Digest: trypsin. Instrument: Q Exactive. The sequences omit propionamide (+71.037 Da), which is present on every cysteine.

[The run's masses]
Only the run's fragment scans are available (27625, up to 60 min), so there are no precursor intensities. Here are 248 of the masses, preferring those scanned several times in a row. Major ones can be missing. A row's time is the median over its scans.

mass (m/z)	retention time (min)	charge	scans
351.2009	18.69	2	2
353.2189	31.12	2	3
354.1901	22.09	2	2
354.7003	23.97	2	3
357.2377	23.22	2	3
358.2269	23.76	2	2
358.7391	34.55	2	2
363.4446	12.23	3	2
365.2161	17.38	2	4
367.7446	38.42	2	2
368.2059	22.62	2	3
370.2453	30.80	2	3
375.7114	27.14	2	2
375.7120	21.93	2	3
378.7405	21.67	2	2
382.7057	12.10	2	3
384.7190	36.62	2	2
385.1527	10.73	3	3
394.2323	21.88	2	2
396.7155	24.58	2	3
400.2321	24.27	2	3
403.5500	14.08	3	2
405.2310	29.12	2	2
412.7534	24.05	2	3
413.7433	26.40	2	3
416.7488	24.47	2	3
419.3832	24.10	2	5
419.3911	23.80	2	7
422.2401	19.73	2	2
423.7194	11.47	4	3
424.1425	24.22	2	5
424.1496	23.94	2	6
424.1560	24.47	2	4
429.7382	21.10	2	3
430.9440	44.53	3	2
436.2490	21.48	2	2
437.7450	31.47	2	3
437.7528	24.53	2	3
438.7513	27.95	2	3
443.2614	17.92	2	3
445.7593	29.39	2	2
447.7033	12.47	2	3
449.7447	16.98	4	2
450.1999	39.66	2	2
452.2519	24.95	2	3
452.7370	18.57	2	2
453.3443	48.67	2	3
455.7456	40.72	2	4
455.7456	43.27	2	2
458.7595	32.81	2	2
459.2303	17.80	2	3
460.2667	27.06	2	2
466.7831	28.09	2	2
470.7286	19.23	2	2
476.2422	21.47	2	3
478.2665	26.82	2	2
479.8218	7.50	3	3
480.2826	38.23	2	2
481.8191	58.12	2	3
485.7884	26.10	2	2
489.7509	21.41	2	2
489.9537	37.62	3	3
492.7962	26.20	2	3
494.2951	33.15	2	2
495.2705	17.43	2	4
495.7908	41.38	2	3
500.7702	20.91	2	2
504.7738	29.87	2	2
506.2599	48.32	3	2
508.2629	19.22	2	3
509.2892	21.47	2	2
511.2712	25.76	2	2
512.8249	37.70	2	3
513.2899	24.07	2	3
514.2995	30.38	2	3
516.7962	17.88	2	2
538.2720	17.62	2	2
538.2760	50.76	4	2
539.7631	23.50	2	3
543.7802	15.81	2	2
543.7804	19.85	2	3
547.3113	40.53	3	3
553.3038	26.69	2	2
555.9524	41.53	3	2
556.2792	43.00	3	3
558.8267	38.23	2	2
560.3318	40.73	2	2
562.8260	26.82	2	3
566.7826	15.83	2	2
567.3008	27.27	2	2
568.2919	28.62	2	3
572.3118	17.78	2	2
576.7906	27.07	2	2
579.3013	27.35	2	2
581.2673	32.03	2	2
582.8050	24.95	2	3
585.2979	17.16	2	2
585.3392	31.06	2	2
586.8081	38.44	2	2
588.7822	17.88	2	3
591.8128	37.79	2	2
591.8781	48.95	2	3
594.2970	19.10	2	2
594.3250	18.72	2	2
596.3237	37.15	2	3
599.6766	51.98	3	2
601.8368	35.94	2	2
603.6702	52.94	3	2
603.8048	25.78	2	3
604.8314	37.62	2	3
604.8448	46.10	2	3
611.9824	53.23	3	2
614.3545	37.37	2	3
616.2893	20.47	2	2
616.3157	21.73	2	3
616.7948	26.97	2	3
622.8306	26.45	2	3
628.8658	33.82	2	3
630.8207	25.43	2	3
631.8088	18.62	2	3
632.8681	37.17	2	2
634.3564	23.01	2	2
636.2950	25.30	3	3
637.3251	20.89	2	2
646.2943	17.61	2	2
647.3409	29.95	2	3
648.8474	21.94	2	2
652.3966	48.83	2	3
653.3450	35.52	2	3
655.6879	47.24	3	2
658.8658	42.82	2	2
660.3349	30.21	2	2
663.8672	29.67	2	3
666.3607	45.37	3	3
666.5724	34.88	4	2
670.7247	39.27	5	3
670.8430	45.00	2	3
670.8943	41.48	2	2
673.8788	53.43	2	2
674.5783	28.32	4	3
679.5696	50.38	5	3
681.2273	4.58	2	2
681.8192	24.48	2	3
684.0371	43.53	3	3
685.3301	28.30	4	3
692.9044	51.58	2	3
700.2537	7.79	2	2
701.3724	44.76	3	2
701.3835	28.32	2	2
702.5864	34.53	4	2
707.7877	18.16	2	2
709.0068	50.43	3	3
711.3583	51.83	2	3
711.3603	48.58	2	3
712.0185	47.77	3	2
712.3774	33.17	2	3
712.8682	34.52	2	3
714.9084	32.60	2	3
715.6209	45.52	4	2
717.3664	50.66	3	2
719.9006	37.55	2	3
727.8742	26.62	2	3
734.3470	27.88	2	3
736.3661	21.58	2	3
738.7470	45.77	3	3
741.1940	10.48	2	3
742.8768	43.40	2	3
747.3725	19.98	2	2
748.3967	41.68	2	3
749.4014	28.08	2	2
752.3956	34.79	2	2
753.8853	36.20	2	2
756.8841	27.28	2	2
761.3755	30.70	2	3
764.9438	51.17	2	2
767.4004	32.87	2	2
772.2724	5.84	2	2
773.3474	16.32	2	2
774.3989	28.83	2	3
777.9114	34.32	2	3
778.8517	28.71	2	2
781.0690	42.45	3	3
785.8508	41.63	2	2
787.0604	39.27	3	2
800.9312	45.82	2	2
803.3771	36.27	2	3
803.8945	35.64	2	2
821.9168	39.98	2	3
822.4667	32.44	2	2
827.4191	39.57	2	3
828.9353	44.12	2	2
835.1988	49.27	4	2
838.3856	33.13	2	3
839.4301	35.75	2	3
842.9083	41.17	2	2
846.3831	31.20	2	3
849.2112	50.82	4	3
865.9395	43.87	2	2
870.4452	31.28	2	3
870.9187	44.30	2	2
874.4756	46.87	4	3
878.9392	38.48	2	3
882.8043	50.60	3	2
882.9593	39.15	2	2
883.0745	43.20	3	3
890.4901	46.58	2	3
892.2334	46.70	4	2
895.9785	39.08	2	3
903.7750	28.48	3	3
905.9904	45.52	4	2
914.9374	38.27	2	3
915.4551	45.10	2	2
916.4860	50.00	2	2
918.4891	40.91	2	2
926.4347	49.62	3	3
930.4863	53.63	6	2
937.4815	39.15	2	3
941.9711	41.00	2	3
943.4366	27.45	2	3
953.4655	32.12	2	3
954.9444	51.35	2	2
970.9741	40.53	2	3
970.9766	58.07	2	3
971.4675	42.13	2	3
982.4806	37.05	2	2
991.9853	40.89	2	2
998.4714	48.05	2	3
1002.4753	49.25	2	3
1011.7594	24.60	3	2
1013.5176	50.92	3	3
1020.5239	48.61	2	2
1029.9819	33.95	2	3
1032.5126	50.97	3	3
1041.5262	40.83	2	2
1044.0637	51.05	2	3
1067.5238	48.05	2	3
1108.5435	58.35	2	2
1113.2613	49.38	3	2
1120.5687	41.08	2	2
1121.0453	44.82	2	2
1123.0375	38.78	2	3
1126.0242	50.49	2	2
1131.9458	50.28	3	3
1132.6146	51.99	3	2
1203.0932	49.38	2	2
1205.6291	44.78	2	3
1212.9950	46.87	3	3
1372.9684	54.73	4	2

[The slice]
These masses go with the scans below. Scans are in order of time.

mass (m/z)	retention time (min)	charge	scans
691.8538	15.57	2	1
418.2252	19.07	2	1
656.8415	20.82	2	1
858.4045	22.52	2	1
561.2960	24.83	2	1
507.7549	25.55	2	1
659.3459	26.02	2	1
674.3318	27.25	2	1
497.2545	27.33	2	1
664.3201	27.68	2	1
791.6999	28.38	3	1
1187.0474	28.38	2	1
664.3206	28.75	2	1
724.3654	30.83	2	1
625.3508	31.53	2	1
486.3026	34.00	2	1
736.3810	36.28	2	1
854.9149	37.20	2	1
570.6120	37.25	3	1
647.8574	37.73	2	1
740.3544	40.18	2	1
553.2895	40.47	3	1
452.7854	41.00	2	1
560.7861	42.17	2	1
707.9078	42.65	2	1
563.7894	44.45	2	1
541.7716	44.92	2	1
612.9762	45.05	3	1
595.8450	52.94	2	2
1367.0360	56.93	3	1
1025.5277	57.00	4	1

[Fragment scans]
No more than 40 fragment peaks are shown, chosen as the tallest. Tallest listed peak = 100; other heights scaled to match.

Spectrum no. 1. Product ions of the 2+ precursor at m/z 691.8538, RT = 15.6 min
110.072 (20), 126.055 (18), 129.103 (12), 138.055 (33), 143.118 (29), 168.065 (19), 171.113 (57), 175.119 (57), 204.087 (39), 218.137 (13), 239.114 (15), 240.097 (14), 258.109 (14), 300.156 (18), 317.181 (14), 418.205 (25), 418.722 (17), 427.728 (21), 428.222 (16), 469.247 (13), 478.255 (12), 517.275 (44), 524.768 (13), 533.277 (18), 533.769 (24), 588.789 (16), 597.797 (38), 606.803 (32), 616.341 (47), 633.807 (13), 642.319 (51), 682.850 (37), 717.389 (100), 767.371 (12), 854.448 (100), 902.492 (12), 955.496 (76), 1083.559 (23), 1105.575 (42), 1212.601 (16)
Likeliest peptide: VAEQTHTVVQDR (99%)
Matched peaks: y1+ 175.12, y3+ 418.21, y4+ 517.28, y5+ 616.34, y6+ 717.39, y7+ 854.45, y7++ 427.73, y8+ 955.50, y8++ 478.26, y9+ 1083.56, y10+ 1212.60, y10++ 606.80, y11++ 642.32, b2+ 171.11, b3+ 300.16, b7+ 767.37, y7-H2O++ 418.72, y8-H2O++ 469.25, y9-H2O++ 533.28, y9-NH3++ 533.77, y10-H2O++ 597.80, y11-NH3++ 633.81, a2+ 143.12, precursor-H2O++ 682.85, int. TH 239.11, int. EQ-H2O 240.10, int. EQ 258.11, imm H 110.07

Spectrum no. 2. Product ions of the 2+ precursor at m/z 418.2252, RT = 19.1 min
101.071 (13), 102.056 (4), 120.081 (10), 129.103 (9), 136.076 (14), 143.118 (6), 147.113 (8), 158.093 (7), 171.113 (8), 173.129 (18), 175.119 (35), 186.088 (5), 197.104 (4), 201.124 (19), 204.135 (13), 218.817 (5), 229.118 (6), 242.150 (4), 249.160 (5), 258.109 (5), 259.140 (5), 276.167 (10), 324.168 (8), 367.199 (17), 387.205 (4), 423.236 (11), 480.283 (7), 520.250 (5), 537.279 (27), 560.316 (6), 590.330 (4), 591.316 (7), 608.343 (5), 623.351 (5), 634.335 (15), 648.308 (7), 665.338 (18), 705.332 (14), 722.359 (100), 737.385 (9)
Likeliest peptide: IGQQFSR (98%)
Matched peaks: y1+ 175.12, y4+ 537.28, y5+ 665.34, y6+ 722.36, b2+ 171.11, y1-NH3+ 158.09, y4-NH3+ 520.25, y5-NH3+ 648.31, y5-H2O++ 324.17, y6-NH3+ 705.33, a2+ 143.12, int. GQ 186.09, imm Q 101.07, imm F 120.08

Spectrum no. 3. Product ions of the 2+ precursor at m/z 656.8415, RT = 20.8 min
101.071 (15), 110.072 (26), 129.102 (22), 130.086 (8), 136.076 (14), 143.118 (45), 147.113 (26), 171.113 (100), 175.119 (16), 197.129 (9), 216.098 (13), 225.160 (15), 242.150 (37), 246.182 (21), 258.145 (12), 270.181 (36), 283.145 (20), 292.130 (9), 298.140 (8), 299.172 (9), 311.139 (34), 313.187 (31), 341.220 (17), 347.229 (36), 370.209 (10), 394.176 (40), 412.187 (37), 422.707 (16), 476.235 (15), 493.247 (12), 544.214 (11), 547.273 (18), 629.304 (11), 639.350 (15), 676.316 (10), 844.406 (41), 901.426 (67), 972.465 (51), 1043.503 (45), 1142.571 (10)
Likeliest peptide: VAVAAGPAEAAEEK (99%)
Matched peaks: y1+ 147.11, y4+ 476.24, y5+ 547.27, y6+ 676.32, y8+ 844.41, y8++ 422.71, y9+ 901.43, y10+ 972.47, y11+ 1043.50, y12+ 1142.57, b2+ 171.11, b3+ 270.18, b4+ 341.22, y1-H2O+ 129.10, y1-NH3+ 130.09, y2-H2O+ 258.15, a2+ 143.12, int. AVA 242.15, int. PAE 298.14, int. VAAG 299.17, int. AVAA 313.19

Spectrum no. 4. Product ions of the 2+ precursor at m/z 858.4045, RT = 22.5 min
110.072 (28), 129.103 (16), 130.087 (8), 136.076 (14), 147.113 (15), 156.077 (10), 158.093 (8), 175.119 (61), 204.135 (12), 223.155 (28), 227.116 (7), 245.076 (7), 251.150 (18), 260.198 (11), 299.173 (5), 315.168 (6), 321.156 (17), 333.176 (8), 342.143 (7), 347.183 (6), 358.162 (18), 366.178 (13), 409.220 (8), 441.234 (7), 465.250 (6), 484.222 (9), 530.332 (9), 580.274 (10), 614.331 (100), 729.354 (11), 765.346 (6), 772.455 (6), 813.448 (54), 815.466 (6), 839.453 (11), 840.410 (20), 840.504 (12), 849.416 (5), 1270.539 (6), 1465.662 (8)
Likeliest peptide: HINQTGNFNDEIEGK (90%)
Matched peaks: y1+ 147.11, y2+ 204.14, y3+ 333.18, y13+ 1465.66, b2+ 251.15, b11+ 1270.54, y1-H2O+ 129.10, y1-NH3+ 130.09, y3-H2O+ 315.17, b3-H2O+ 347.18, a2+ 223.16, int. DEI 358.16, imm H 110.07

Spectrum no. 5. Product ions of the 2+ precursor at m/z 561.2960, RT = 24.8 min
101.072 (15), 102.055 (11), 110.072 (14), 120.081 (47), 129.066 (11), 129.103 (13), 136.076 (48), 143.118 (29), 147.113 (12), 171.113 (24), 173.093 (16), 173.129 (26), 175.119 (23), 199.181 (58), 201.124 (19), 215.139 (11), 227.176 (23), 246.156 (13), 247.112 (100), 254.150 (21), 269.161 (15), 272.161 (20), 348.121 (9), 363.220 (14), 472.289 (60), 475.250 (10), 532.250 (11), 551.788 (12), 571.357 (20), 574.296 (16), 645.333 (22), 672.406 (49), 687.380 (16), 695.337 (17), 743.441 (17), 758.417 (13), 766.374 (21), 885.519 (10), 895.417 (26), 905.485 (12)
Likeliest peptide: LLEAGYDNVK (90%)
Matched peaks: y1+ 147.11, y4+ 475.25, y6+ 695.34, y7+ 766.37, y8+ 895.42, b2+ 227.18, y1-H2O+ 129.10, a2+ 199.18, imm E 102.06, imm Y 136.08

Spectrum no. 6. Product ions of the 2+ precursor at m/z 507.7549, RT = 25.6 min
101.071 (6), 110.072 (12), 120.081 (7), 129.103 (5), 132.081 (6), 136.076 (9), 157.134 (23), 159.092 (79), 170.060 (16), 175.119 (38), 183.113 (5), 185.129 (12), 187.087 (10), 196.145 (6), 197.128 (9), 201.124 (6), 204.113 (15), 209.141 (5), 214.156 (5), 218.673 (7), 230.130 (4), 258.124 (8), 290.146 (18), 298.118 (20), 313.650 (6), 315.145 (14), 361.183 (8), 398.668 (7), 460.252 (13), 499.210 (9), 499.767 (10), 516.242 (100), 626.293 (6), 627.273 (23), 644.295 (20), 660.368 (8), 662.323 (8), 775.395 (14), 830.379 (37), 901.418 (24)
Likeliest peptide: IAWQPEDR (99%)
Matched peaks: y1+ 175.12, y2+ 290.15, y4+ 516.24, y5+ 644.30, y6+ 830.38, y7+ 901.42, b2+ 185.13, y4-NH3+ 499.21, y5-H2O+ 626.29, y5-NH3+ 627.27, y5-H2O++ 313.65, a2+ 157.13, int. AW-CO 230.13, int. AW 258.12, int. WQ 315.15, imm Q 101.07, imm W 159.09

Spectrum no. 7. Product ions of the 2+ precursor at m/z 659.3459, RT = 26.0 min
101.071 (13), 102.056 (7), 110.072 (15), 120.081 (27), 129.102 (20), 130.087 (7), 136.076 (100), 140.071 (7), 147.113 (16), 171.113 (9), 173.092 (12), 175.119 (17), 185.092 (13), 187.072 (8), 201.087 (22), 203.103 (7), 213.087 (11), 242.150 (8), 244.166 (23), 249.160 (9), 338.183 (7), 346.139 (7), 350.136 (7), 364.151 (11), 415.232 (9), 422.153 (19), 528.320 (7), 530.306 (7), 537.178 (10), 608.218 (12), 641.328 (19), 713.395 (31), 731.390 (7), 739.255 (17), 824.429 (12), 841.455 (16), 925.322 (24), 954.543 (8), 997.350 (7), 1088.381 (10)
Likeliest peptide: EAYLQGQLGNPK (99%)
Matched peaks: y1+ 147.11, y2+ 244.17, y4+ 415.23, y5+ 528.32, y7+ 713.40, y8+ 841.46, y9+ 954.54, b2+ 201.09, b3+ 364.15, y1-H2O+ 129.10, y1-NH3+ 130.09, y8-NH3+ 824.43, b3-H2O+ 346.14, a1+ 102.06, a2+ 173.09, int. LG 171.11, int. LQ 242.15, imm Q 101.07, imm Y 136.08

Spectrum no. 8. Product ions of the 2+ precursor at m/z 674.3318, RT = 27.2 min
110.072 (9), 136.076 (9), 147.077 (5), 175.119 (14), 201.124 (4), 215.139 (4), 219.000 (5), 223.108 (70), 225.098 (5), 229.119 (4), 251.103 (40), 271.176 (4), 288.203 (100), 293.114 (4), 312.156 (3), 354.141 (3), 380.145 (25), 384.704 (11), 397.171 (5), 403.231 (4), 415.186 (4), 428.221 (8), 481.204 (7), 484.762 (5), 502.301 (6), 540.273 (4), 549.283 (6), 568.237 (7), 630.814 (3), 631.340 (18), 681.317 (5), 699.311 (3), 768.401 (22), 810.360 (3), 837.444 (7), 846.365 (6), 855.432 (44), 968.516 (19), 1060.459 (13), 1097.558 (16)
Likeliest peptide: SYELSHEVDLR (99%)
Matched peaks: y1+ 175.12, y2+ 288.20, y3+ 403.23, y4+ 502.30, y5+ 631.34, y6+ 768.40, y6++ 384.70, y7+ 855.43, y7++ 428.22, y8+ 968.52, y8++ 484.76, y9+ 1097.56, y9++ 549.28, y10++ 630.81, b2+ 251.10, b3+ 380.15, b7+ 846.37, b9+ 1060.46, y2-NH3+ 271.18, y9-H2O++ 540.27, b6-H2O+ 699.31, a2+ 223.11, int. LS 201.12, int. SH 225.10, int. EV 229.12, int. YE 293.11, int. SHE 354.14, int. HEVD 481.20, imm H 110.07, imm Y 136.08

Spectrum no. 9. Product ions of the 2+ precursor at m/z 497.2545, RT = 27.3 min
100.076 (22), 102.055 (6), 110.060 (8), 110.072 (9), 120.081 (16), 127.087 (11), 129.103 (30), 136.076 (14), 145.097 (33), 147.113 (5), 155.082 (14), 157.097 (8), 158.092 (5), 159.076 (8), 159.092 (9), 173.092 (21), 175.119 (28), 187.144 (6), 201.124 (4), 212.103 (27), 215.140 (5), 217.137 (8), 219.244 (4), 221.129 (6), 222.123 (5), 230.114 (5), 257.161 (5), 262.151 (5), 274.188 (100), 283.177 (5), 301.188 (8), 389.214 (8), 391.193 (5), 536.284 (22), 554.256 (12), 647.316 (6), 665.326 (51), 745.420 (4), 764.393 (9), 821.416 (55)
Likeliest peptide: ATGVEFDVR (99%)
Matched peaks: y1+ 175.12, y2+ 274.19, y3+ 389.21, y4+ 536.28, y5+ 665.33, y6+ 764.39, y7+ 821.42, b2+ 173.09, b3+ 230.11, y1-NH3+ 158.09, y2-NH3+ 257.16, y5-H2O+ 647.32, b2-H2O+ 155.08, b3-H2O+ 212.10, a2+ 145.10, int. GV-CO 129.10, int. GV 157.10, int. TG 159.08, imm E 102.06, imm F 120.08

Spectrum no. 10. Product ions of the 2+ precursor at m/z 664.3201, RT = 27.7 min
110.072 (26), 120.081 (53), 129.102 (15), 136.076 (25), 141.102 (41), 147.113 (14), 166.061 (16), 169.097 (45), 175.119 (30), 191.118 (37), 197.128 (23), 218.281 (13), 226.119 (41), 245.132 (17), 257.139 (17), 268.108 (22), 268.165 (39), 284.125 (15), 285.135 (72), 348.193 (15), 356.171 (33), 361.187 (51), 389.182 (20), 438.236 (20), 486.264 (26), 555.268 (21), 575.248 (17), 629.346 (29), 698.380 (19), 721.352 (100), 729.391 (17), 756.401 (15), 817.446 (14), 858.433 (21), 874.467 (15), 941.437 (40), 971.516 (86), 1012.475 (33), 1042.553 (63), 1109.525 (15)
Likeliest peptide: AFPAGYPADYQK (99%)
Matched peaks: y1+ 147.11, y3+ 438.24, y6+ 721.35, y8+ 941.44, y9+ 1012.48, y10+ 1109.53, y10++ 555.27, y1-H2O+ 129.10, a2+ 191.12, int. PAG 226.12, int. PAD 284.13, int. PAGY 389.18, int. PADYQ 575.25, imm F 120.08, imm Y 136.08

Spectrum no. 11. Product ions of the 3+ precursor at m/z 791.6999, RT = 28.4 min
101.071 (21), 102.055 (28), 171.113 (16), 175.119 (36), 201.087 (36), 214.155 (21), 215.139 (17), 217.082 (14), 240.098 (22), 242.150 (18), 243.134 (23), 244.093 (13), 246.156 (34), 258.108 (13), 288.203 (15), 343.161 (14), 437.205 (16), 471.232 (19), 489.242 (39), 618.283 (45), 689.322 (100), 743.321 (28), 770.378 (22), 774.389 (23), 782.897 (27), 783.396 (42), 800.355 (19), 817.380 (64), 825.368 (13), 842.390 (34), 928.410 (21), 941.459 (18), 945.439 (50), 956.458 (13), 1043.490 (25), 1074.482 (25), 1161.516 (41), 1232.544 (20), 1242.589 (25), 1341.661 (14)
Likeliest peptide: LEEQNEVVAEASEQQAENEAR (99%)
Matched peaks: y1+ 175.12, y2+ 246.16, y4+ 489.24, y5+ 618.28, y6+ 689.32, y7+ 817.38, y8+ 945.44, y9+ 1074.48, y10+ 1161.52, y11+ 1232.54, b2+ 243.13, b6+ 743.32, b7+ 842.39, b8+ 941.46, y4-H2O+ 471.23, y7-NH3+ 800.36, y8-NH3+ 928.41, b7-NH3+ 825.37, a2+ 215.14, int. VA 171.11, int. AE 201.09, int. SE 217.08, int. EQ-H2O 240.10, int. NE 244.09, int. EQ 258.11, int. NEV 343.16, imm Q 101.07, imm E 102.06
Probably co-isolated: QLVAQSWHTDEIR/2 at m/z 791.91, with b2+ 242.15, y2+ 288.20, y6+ 770.38, y7+ 956.46, y8+ 1043.49, y10+ 1242.59, y11+ 1341.66

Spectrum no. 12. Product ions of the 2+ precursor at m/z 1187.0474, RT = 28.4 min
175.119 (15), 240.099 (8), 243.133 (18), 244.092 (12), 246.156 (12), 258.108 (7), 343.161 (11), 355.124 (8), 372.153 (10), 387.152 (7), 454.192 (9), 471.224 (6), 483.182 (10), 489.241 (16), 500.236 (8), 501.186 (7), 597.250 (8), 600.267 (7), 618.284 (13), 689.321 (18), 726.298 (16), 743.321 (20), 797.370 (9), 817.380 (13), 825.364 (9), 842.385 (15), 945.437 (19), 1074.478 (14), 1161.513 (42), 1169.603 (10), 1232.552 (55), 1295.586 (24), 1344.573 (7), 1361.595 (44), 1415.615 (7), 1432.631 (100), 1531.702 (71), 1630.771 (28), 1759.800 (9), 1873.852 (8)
Same neutral mass as scan 11, in a different charge state and at about the same time. Shared peaks include scan 11's y4+, y5+, y6+, y7+, y8+, y9+, y10+ and y11+.
Likeliest peptide: LEEQNEVVAEASEQQAENEAR (99%)
Matched peaks: y1+ 175.12, y2+ 246.16, y4+ 489.24, y5+ 618.28, y6+ 689.32, y7+ 817.38, y8+ 945.44, y9+ 1074.48, y10+ 1161.51, y11+ 1232.55, y12+ 1361.60, y13+ 1432.63, y14+ 1531.70, y15+ 1630.77, y16+ 1759.80, y17+ 1873.85, b2+ 243.13, b4+ 500.24, b6+ 743.32, b7+ 842.39, y12-NH3+ 1344.57, y13-NH3+ 1415.62, b5-NH3+ 597.25, b6-NH3+ 726.30, b7-NH3+ 825.36, int. EQ-H2O 240.10, int. NE 244.09, int. EQ 258.11, int. NEV 343.16, int. EQN 372.15, int. EEQ 387.15

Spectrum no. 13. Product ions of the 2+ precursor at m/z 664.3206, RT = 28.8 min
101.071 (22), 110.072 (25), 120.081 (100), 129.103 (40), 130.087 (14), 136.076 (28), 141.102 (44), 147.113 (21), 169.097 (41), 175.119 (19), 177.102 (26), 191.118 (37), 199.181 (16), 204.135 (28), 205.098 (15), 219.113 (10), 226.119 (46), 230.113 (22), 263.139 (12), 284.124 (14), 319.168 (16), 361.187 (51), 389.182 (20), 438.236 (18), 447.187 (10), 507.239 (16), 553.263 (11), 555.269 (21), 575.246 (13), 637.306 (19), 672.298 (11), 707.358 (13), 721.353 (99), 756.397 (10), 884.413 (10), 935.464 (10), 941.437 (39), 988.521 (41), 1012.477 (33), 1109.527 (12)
The same precursor as scan 10. Recurring here: scan 10's y1+, y3+, y6+, y8+, y9+, y10+ and y10++.
Likeliest peptide: AFPAGYPADYQK (99%)
Matched peaks: y1+ 147.11, y3+ 438.24, y4+ 553.26, y6+ 721.35, y7+ 884.41, y8+ 941.44, y9+ 1012.48, y10+ 1109.53, y10++ 555.27, b2+ 219.11, y1-H2O+ 129.10, y1-NH3+ 130.09, a2+ 191.12, int. PA-CO 141.10, int. PA 169.10, int. PAG 226.12, int. PAD 284.12, int. PAGY 389.18, int. YPAD 447.19, int. PADYQ 575.25, imm Q 101.07, imm F 120.08, imm Y 136.08

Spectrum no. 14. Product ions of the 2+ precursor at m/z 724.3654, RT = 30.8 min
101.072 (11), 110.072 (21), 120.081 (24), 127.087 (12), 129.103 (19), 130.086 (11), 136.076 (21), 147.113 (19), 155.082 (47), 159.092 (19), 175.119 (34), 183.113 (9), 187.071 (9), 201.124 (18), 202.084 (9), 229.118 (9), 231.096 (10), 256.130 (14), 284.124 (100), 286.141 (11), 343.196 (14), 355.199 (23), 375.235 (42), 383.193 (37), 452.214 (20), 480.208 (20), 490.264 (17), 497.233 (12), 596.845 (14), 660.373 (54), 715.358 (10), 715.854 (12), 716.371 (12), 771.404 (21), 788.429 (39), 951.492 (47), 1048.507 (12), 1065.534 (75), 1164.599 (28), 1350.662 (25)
Likeliest peptide: PGEVNYQGIDLSR (99%)
Matched peaks: y1+ 175.12, y3+ 375.24, y4+ 490.26, y6+ 660.37, y7+ 788.43, y8+ 951.49, y9+ 1065.53, y10+ 1164.60, y12+ 1350.66, b2+ 155.08, b3+ 284.12, b4+ 383.19, b5+ 497.23, y7-NH3+ 771.40, y9-NH3+ 1048.51, b5-NH3+ 480.21, a2+ 127.09, a3+ 256.13, a4+ 355.20, precursor-H2O++ 715.36, precursor-NH3++ 715.85, int. LS-H2O 183.11, int. GE 187.07, int. LS 201.12, int. EV 229.12, int. GEV 286.14, imm Q 101.07, imm Y 136.08

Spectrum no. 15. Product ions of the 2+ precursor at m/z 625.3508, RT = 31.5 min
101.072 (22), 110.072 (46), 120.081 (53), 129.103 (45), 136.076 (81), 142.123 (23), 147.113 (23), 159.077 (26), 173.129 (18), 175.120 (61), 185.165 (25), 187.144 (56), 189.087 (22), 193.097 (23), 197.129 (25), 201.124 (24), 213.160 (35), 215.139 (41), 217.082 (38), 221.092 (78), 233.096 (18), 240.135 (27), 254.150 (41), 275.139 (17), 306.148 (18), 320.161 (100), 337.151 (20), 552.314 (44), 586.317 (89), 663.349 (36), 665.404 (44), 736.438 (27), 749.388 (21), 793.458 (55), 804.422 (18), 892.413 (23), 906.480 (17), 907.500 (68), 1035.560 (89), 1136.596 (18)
Likeliest peptide: LTGANGALTLYR (99%)
Matched peaks: y1+ 175.12, y4+ 552.31, y5+ 665.40, y6+ 736.44, y7+ 793.46, y8+ 907.50, y10+ 1035.56, y11+ 1136.60, b2+ 215.14, b2-H2O+ 197.13, b3-H2O+ 254.15, a2+ 187.14, int. TG 159.08, imm Y 136.08

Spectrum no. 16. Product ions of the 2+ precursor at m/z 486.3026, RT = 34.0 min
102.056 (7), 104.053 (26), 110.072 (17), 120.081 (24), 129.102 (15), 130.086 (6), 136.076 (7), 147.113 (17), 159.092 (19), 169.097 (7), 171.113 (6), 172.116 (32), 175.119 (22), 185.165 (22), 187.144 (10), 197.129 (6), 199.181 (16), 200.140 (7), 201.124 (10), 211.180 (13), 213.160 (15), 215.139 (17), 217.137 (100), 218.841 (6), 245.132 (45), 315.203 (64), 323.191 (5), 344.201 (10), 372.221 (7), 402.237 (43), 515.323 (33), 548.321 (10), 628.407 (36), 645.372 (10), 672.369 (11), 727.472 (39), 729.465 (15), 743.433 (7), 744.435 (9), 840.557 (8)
Likeliest peptide: MLVIISPAK (99%)
Matched peaks: y1+ 147.11, y3+ 315.20, y4+ 402.24, y5+ 515.32, y6+ 628.41, y7+ 727.47, y8+ 840.56, b2+ 245.13, b3+ 344.20, y1-H2O+ 129.10, y1-NH3+ 130.09, y2-H2O+ 200.14, y2-NH3+ 201.12, a2+ 217.14, int. PA 169.10, int. LV-CO 185.17, int. LV 213.16, imm M 104.05

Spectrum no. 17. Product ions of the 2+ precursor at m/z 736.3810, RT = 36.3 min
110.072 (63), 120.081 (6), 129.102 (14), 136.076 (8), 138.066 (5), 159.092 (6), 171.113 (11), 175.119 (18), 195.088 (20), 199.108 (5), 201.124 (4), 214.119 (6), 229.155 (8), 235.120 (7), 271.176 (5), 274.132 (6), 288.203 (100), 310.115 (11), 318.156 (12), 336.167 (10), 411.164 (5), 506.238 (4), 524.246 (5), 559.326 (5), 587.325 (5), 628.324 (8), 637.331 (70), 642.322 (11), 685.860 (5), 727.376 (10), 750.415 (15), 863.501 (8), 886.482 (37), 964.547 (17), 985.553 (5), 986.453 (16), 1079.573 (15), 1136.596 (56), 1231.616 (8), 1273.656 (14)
Likeliest peptide: TPHGDTITVFDLR (99%)
Matched peaks: y1+ 175.12, y2+ 288.20, y6+ 750.42, y7+ 863.50, y8+ 964.55, y9+ 1079.57, y10+ 1136.60, y11+ 1273.66, y11++ 637.33, y12++ 685.86, b2+ 199.11, b3+ 336.17, y2-NH3+ 271.18, y11-H2O++ 628.32, b3-H2O+ 318.16, a2+ 171.11, precursor-H2O++ 727.38, int. HG 195.09, int. TV 201.12, int. PH 235.12, int. HGD 310.12, int. HGDT 411.16, imm H 110.07, imm F 120.08

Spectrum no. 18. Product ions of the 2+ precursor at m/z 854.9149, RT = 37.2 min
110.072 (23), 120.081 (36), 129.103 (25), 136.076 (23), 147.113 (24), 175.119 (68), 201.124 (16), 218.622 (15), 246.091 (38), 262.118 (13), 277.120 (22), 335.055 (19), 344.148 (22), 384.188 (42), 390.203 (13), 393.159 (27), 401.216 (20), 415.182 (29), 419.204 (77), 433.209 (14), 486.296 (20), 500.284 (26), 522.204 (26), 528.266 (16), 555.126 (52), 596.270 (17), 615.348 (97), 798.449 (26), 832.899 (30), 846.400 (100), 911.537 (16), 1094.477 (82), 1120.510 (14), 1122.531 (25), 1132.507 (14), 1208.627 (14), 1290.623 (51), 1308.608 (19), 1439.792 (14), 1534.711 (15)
Likeliest peptide: RFDAVMAGMDITPER (90%)
Matched peaks: y1+ 175.12, y3+ 401.22, y5+ 615.35, y10+ 1120.51, y12+ 1290.62, b3+ 419.20, b10+ 1094.48, b12+ 1308.61, b14+ 1534.71, y3-NH3+ 384.19, precursor-NH3++ 846.40, int. FDAV 433.21, imm F 120.08

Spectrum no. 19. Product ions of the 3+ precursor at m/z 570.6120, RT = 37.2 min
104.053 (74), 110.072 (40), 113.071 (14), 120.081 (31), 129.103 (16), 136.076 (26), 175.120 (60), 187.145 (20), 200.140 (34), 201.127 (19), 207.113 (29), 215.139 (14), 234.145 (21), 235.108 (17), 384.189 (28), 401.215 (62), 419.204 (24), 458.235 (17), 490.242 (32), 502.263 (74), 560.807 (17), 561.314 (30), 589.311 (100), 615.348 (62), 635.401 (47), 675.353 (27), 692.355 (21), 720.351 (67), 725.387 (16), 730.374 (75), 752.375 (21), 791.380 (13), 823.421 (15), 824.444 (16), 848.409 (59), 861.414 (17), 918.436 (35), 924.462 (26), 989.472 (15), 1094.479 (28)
Likeliest peptide: RFDAVMAGMDITPER at M+1 (99%)
Matched peaks: y1+ 175.12, y3+ 401.22, y4+ 502.26, y5+ 615.35, y6+ 730.37, y7+ 861.41, y8+ 918.44, y9+ 989.47, b3+ 419.20, b4+ 490.24, b5+ 589.31, b6+ 720.35, b8+ 848.41, b10+ 1094.48, y3-NH3+ 384.19, a5+ 561.31, a6+ 692.36, int. IT-CO 187.15, int. IT 215.14, imm M 104.05, imm F 120.08

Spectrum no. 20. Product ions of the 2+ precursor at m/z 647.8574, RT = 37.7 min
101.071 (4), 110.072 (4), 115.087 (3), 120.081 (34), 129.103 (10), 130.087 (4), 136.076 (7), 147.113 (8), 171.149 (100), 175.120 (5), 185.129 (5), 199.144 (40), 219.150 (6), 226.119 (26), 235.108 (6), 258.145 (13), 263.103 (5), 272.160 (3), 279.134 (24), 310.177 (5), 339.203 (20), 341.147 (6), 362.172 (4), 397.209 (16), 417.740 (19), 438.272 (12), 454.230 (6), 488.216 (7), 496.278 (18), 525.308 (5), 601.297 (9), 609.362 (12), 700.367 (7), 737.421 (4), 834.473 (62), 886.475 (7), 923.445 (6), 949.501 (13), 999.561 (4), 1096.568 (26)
Likeliest peptide: VVFDPQIVSYK (98%)
Matched peaks: y1+ 147.11, y2+ 310.18, y3+ 397.21, y4+ 496.28, y5+ 609.36, y6+ 737.42, y7+ 834.47, y7++ 417.74, y8+ 949.50, y9+ 1096.57, b2+ 199.14, y1-H2O+ 129.10, y1-NH3+ 130.09, a2+ 171.15, int. PQ 226.12, int. FD-CO 235.11, int. FD 263.10, int. PQI 339.20, int. DPQ 341.15, int. VFD 362.17, int. PQIV 438.27, int. DPQI 454.23, int. FDPQ 488.22, int. PQIVS 525.31, imm Q 101.07, imm F 120.08, imm Y 136.08

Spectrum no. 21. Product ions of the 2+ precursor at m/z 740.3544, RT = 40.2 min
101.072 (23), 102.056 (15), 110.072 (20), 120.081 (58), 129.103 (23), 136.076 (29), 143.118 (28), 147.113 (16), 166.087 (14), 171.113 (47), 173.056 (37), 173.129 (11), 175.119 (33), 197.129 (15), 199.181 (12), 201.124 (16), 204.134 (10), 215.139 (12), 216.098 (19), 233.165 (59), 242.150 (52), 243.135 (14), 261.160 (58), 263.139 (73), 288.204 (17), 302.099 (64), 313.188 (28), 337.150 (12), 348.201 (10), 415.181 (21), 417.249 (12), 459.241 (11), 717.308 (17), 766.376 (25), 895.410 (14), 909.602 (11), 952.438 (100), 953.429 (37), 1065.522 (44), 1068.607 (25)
Likeliest peptide: GDELLGEYADEIR (99%)
Matched peaks: y1+ 175.12, y2+ 288.20, y3+ 417.25, y6+ 766.38, y7+ 895.41, y8+ 952.44, y9+ 1065.52, b2+ 173.06, b3+ 302.10, b4+ 415.18, imm E 102.06, imm Y 136.08

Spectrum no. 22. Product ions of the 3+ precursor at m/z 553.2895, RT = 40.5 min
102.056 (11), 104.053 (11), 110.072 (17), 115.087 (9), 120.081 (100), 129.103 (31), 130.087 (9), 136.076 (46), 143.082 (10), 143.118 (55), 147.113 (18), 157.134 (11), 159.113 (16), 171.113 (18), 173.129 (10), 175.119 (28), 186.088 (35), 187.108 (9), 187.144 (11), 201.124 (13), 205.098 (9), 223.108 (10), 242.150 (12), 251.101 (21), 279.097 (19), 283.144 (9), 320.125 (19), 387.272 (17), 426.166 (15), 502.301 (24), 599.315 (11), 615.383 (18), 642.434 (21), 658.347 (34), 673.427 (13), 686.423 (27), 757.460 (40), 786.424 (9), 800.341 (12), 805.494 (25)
Likeliest peptide: AVDYFYLKPLDGEK (70%)
Matched peaks: y1+ 147.11, y6+ 658.35, y7+ 786.42, b2+ 171.11, y1-H2O+ 129.10, y1-NH3+ 130.09, a2+ 143.12, int. DYF 426.17, int. YLKP 502.30, imm E 102.06, imm F 120.08, imm Y 136.08

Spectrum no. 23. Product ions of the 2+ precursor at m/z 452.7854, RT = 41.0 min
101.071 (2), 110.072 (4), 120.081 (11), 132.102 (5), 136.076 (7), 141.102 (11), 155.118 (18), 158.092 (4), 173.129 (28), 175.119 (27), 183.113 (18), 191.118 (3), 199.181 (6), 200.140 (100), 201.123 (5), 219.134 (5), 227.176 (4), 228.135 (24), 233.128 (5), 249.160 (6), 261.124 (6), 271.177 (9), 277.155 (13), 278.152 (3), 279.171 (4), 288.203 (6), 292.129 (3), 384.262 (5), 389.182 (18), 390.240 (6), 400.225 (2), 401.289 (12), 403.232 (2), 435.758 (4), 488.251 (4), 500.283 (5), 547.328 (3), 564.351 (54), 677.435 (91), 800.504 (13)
Likeliest peptide: NIIYLLR (98%)
Matched peaks: y1+ 175.12, y2+ 288.20, y3+ 401.29, y4+ 564.35, y5+ 677.44, b2+ 228.14, y1-NH3+ 158.09, y2-NH3+ 271.18, y3-NH3+ 384.26, y4-NH3+ 547.33, a2+ 200.14, int. II-CO 199.18, int. II 227.18, int. IY-CO 249.16, int. IY 277.16, int. IIY 390.24, imm Y 136.08

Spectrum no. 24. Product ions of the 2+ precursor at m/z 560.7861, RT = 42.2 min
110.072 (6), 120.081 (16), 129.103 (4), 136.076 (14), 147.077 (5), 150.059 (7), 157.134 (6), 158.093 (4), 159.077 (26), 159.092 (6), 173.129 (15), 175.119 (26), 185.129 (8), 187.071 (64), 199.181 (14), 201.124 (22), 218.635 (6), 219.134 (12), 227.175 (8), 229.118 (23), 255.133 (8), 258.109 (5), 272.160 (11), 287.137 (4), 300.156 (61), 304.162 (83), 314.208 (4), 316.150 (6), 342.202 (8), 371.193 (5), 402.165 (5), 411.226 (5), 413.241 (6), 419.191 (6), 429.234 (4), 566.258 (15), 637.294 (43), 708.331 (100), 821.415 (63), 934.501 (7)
Likeliest peptide: DALLAAFDER (99%)
Matched peaks: y1+ 175.12, y2+ 304.16, y3+ 419.19, y4+ 566.26, y5+ 637.29, y6+ 708.33, y7+ 821.42, y8+ 934.50, b2+ 187.07, b3+ 300.16, b4+ 413.24, y1-NH3+ 158.09, y2-NH3+ 287.14, y3-NH3+ 402.17, a2+ 159.08, a3+ 272.16, int. AL-CO 157.13, int. AL 185.13, int. LL-CO 199.18, int. LL 227.18, imm F 120.08

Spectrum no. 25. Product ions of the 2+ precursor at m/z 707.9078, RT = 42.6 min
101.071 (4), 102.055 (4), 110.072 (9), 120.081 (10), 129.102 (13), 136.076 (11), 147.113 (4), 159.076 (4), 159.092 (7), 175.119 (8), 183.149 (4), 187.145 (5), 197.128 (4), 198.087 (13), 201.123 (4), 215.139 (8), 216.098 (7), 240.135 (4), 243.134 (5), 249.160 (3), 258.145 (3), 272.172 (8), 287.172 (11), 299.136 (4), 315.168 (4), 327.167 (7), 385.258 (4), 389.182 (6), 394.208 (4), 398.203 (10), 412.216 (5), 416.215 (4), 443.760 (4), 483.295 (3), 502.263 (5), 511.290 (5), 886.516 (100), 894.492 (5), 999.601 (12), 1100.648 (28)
Likeliest peptide: ASGVTIPYQILPR (99%)
Matched peaks: y1+ 175.12, y2+ 272.17, y3+ 385.26, y7+ 886.52, y7++ 443.76, y8+ 999.60, y9+ 1100.65, b2+ 159.08, b3+ 216.10, b4+ 315.17, b5+ 416.22, b3-H2O+ 198.09, b5-H2O+ 398.20, b6-H2O+ 511.29, a4+ 287.17, int. TI-CO 187.15, int. TI-H2O 197.13, int. VT 201.12, int. TI 215.14, int. GVT-H2O 240.14, int. GVT 258.15, int. PYQ 389.18, int. IPYQ 502.26, imm Q 101.07, imm Y 136.08

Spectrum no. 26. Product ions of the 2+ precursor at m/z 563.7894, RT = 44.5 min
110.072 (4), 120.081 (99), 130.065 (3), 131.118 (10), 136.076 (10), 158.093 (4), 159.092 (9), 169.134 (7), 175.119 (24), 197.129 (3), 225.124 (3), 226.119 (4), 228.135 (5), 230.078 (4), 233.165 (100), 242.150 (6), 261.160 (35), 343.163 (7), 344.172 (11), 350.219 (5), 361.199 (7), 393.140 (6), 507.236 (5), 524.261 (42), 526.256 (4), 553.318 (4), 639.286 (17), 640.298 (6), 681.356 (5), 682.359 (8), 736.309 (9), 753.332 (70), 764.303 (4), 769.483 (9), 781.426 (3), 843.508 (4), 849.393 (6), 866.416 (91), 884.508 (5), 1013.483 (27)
Likeliest peptide: LFINDYWR (99%)
Matched peaks: y1+ 175.12, y2+ 361.20, y3+ 524.26, y4+ 639.29, y5+ 753.33, y6+ 866.42, y7+ 1013.48, b2+ 261.16, y1-NH3+ 158.09, y2-NH3+ 344.17, y5-NH3+ 736.31, y6-NH3+ 849.39, a2+ 233.17, int. IN 228.14, int. ND 230.08, int. IND 343.16, int. NDY 393.14, imm F 120.08, imm Y 136.08, imm W 159.09

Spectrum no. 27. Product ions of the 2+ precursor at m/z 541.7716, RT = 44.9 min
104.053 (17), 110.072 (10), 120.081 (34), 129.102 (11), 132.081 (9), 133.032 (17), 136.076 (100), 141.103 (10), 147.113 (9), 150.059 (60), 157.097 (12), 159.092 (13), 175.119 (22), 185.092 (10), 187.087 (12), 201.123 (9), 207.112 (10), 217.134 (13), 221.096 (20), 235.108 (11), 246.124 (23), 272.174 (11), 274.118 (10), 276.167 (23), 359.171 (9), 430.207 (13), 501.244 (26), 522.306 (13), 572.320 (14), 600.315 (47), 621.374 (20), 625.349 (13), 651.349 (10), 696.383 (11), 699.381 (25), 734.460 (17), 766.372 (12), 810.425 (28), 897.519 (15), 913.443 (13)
Likeliest peptide: VPFGGAAVYAM (80%)
Matched peaks: y1+ 150.06, y2+ 221.10, b7+ 600.32, b8+ 699.38, a7+ 572.32, int. PFGG 359.17, int. PFGGA 430.21, int. PFGGAA 501.24, imm M 104.05, imm F 120.08, imm Y 136.08

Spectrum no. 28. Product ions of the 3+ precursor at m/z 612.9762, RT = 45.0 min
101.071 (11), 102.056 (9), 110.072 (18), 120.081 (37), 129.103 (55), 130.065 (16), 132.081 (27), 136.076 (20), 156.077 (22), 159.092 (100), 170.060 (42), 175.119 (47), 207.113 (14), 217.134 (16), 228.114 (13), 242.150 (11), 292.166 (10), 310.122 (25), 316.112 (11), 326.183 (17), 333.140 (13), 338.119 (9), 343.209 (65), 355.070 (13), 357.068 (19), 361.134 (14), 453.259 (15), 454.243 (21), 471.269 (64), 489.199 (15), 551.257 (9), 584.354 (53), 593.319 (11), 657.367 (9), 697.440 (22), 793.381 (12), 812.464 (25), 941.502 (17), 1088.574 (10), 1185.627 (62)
Likeliest peptide: WCYKPFEDLIQPAR (99%)
Matched peaks: y1+ 175.12, y3+ 343.21, y4+ 471.27, y5+ 584.35, y6+ 697.44, y7+ 812.46, y8+ 941.50, y9+ 1088.57, y10+ 1185.63, y10++ 593.32, y11++ 657.37, b2+ 361.13, y3-NH3+ 326.18, y4-H2O+ 453.26, y4-NH3+ 454.24, a2+ 333.14, int. IQ 242.15, int. YK 292.17, int. CY-CO 310.12, int. CY 338.12, int. PFED 489.20, imm Q 101.07, imm E 102.06, imm F 120.08, imm Y 136.08, imm W 159.09

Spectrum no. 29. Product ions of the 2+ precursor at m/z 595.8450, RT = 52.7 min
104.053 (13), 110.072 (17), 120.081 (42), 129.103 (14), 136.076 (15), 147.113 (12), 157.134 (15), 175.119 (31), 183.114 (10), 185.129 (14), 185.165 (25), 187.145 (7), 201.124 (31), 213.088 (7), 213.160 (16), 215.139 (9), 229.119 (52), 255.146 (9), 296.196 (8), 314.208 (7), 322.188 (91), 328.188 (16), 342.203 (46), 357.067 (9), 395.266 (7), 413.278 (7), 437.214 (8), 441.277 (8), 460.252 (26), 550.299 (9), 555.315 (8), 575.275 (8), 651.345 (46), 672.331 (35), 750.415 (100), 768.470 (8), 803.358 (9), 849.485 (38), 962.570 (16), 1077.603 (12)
Likeliest peptide: LDLVVTLDFR (99%)
Matched peaks: y1+ 175.12, y2+ 322.19, y3+ 437.21, y4+ 550.30, y5+ 651.35, y6+ 750.42, y7+ 849.49, y8+ 962.57, y9+ 1077.60, b2+ 229.12, b3+ 342.20, a2+ 201.12, a3+ 314.21, int. LV-CO 185.17, int. TL-CO 187.15, int. LV 213.16, int. TL 215.14, int. DLV 328.19, int. LVVT 413.28, imm F 120.08

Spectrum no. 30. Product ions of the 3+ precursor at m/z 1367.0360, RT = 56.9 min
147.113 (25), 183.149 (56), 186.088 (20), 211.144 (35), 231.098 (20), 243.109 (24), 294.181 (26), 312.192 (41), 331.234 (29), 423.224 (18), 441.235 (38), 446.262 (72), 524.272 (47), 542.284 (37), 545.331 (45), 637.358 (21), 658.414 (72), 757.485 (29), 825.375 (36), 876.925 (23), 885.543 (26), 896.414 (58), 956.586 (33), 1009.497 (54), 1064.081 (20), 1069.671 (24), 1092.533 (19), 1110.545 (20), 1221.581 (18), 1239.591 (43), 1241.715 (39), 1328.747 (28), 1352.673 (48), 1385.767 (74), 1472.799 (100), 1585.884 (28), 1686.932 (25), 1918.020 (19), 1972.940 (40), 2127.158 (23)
Likeliest peptide: ISEETHQALTELSQNAGYPITETLSGSGDLAQVLVDAIK (99%)
Matched peaks: y1+ 147.11, y3+ 331.23, y4+ 446.26, y5+ 545.33, y6+ 658.41, y7+ 757.49, y8+ 885.54, y9+ 956.59, y10+ 1069.67, y12+ 1241.72, y13+ 1328.75, y14+ 1385.77, y15+ 1472.80, y16+ 1585.88, y17+ 1686.93, y21+ 2127.16, y21++ 1064.08, b7+ 825.38, b8+ 896.41, b9+ 1009.50, b10+ 1110.55, b11+ 1239.59, b12+ 1352.67, b16++ 876.93, b18+ 1972.94, b10-H2O+ 1092.53, b11-H2O+ 1221.58, int. PI-CO 183.15, int. NA 186.09, int. PI 211.14, int. ET 231.10, int. QN 243.11, int. PIT-H2O 294.18, int. PIT 312.19, int. PITE 441.24, int. PITET 542.28

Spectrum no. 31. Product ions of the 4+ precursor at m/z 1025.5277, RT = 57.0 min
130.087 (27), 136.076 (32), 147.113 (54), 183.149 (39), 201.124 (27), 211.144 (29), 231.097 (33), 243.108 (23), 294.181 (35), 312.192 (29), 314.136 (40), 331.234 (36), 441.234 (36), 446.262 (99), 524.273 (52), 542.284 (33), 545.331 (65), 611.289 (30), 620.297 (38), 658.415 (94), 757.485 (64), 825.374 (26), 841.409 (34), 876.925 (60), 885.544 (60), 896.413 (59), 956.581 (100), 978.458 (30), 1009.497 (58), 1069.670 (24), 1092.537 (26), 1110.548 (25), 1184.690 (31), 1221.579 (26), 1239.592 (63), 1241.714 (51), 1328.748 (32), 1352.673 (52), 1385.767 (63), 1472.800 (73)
Same neutral mass as scan 30, at another charge and at about the same time. Shared peaks include scan 30's y7+, y8+, y9+, y10+, y12+, y13+, y14+ and y15+.
Likeliest peptide: ISEETHQALTELSQNAGYPITETLSGSGDLAQVLVDAIK (99%)
Matched peaks: y1+ 147.11, y3+ 331.23, y4+ 446.26, y5+ 545.33, y6+ 658.42, y7+ 757.49, y8+ 885.54, y9+ 956.58, y10+ 1069.67, y11+ 1184.69, y12+ 1241.71, y13+ 1328.75, y14+ 1385.77, y15+ 1472.80, b2+ 201.12, b7+ 825.37, b8+ 896.41, b9+ 1009.50, b10+ 1110.55, b11+ 1239.59, b11++ 620.30, b12+ 1352.67, b15++ 841.41, b16++ 876.93, y1-NH3+ 130.09, b10-H2O+ 1092.54, b11-H2O+ 1221.58, b11-H2O++ 611.29, b18-NH3++ 978.46, int. PI-CO 183.15, int. PI 211.14, int. ET 231.10, int. QN 243.11, int. PIT-H2O 294.18, int. PIT 312.19, int. PITE 441.23, int. PITET 542.28, imm Y 136.08

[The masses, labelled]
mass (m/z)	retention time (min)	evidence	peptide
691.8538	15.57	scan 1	VAEQTHTVVQDR
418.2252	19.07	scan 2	IGQQFSR
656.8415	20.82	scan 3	VAVAAGPAEAAEEK
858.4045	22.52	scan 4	HINQTGNFNDEIEGK
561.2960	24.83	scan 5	LLEAGYDNVK
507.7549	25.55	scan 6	IAWQPEDR
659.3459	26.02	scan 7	EAYLQGQLGNPK
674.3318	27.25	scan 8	SYELSHEVDLR
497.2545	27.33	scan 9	ATGVEFDVR
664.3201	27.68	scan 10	AFPAGYPADYQK
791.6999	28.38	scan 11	LEEQNEVVAEASEQQAENEAR
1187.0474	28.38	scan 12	LEEQNEVVAEASEQQAENEAR
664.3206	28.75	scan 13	AFPAGYPADYQK
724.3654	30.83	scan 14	PGEVNYQGIDLSR
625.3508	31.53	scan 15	LTGANGALTLYR
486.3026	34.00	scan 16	MLVIISPAK
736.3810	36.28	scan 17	TPHGDTITVFDLR
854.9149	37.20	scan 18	RFDAVMAGMDITPER
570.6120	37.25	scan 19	RFDAVMAGMDITPER at M+1
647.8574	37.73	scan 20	VVFDPQIVSYK
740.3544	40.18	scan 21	GDELLGEYADEIR
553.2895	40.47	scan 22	AVDYFYLKPLDGEK (uncertain)
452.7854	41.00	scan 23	NIIYLLR
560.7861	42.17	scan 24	DALLAAFDER
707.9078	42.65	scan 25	ASGVTIPYQILPR
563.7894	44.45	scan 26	LFINDYWR
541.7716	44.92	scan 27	VPFGGAAVYAM (uncertain)
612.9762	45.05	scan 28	WCYKPFEDLIQPAR
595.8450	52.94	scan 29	LDLVVTLDFR
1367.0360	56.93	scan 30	ISEETHQALTELSQNAGYPITETLSGSGDLAQVLVDAIK
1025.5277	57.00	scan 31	ISEETHQALTELSQNAGYPITETLSGSGDLAQVLVDAIK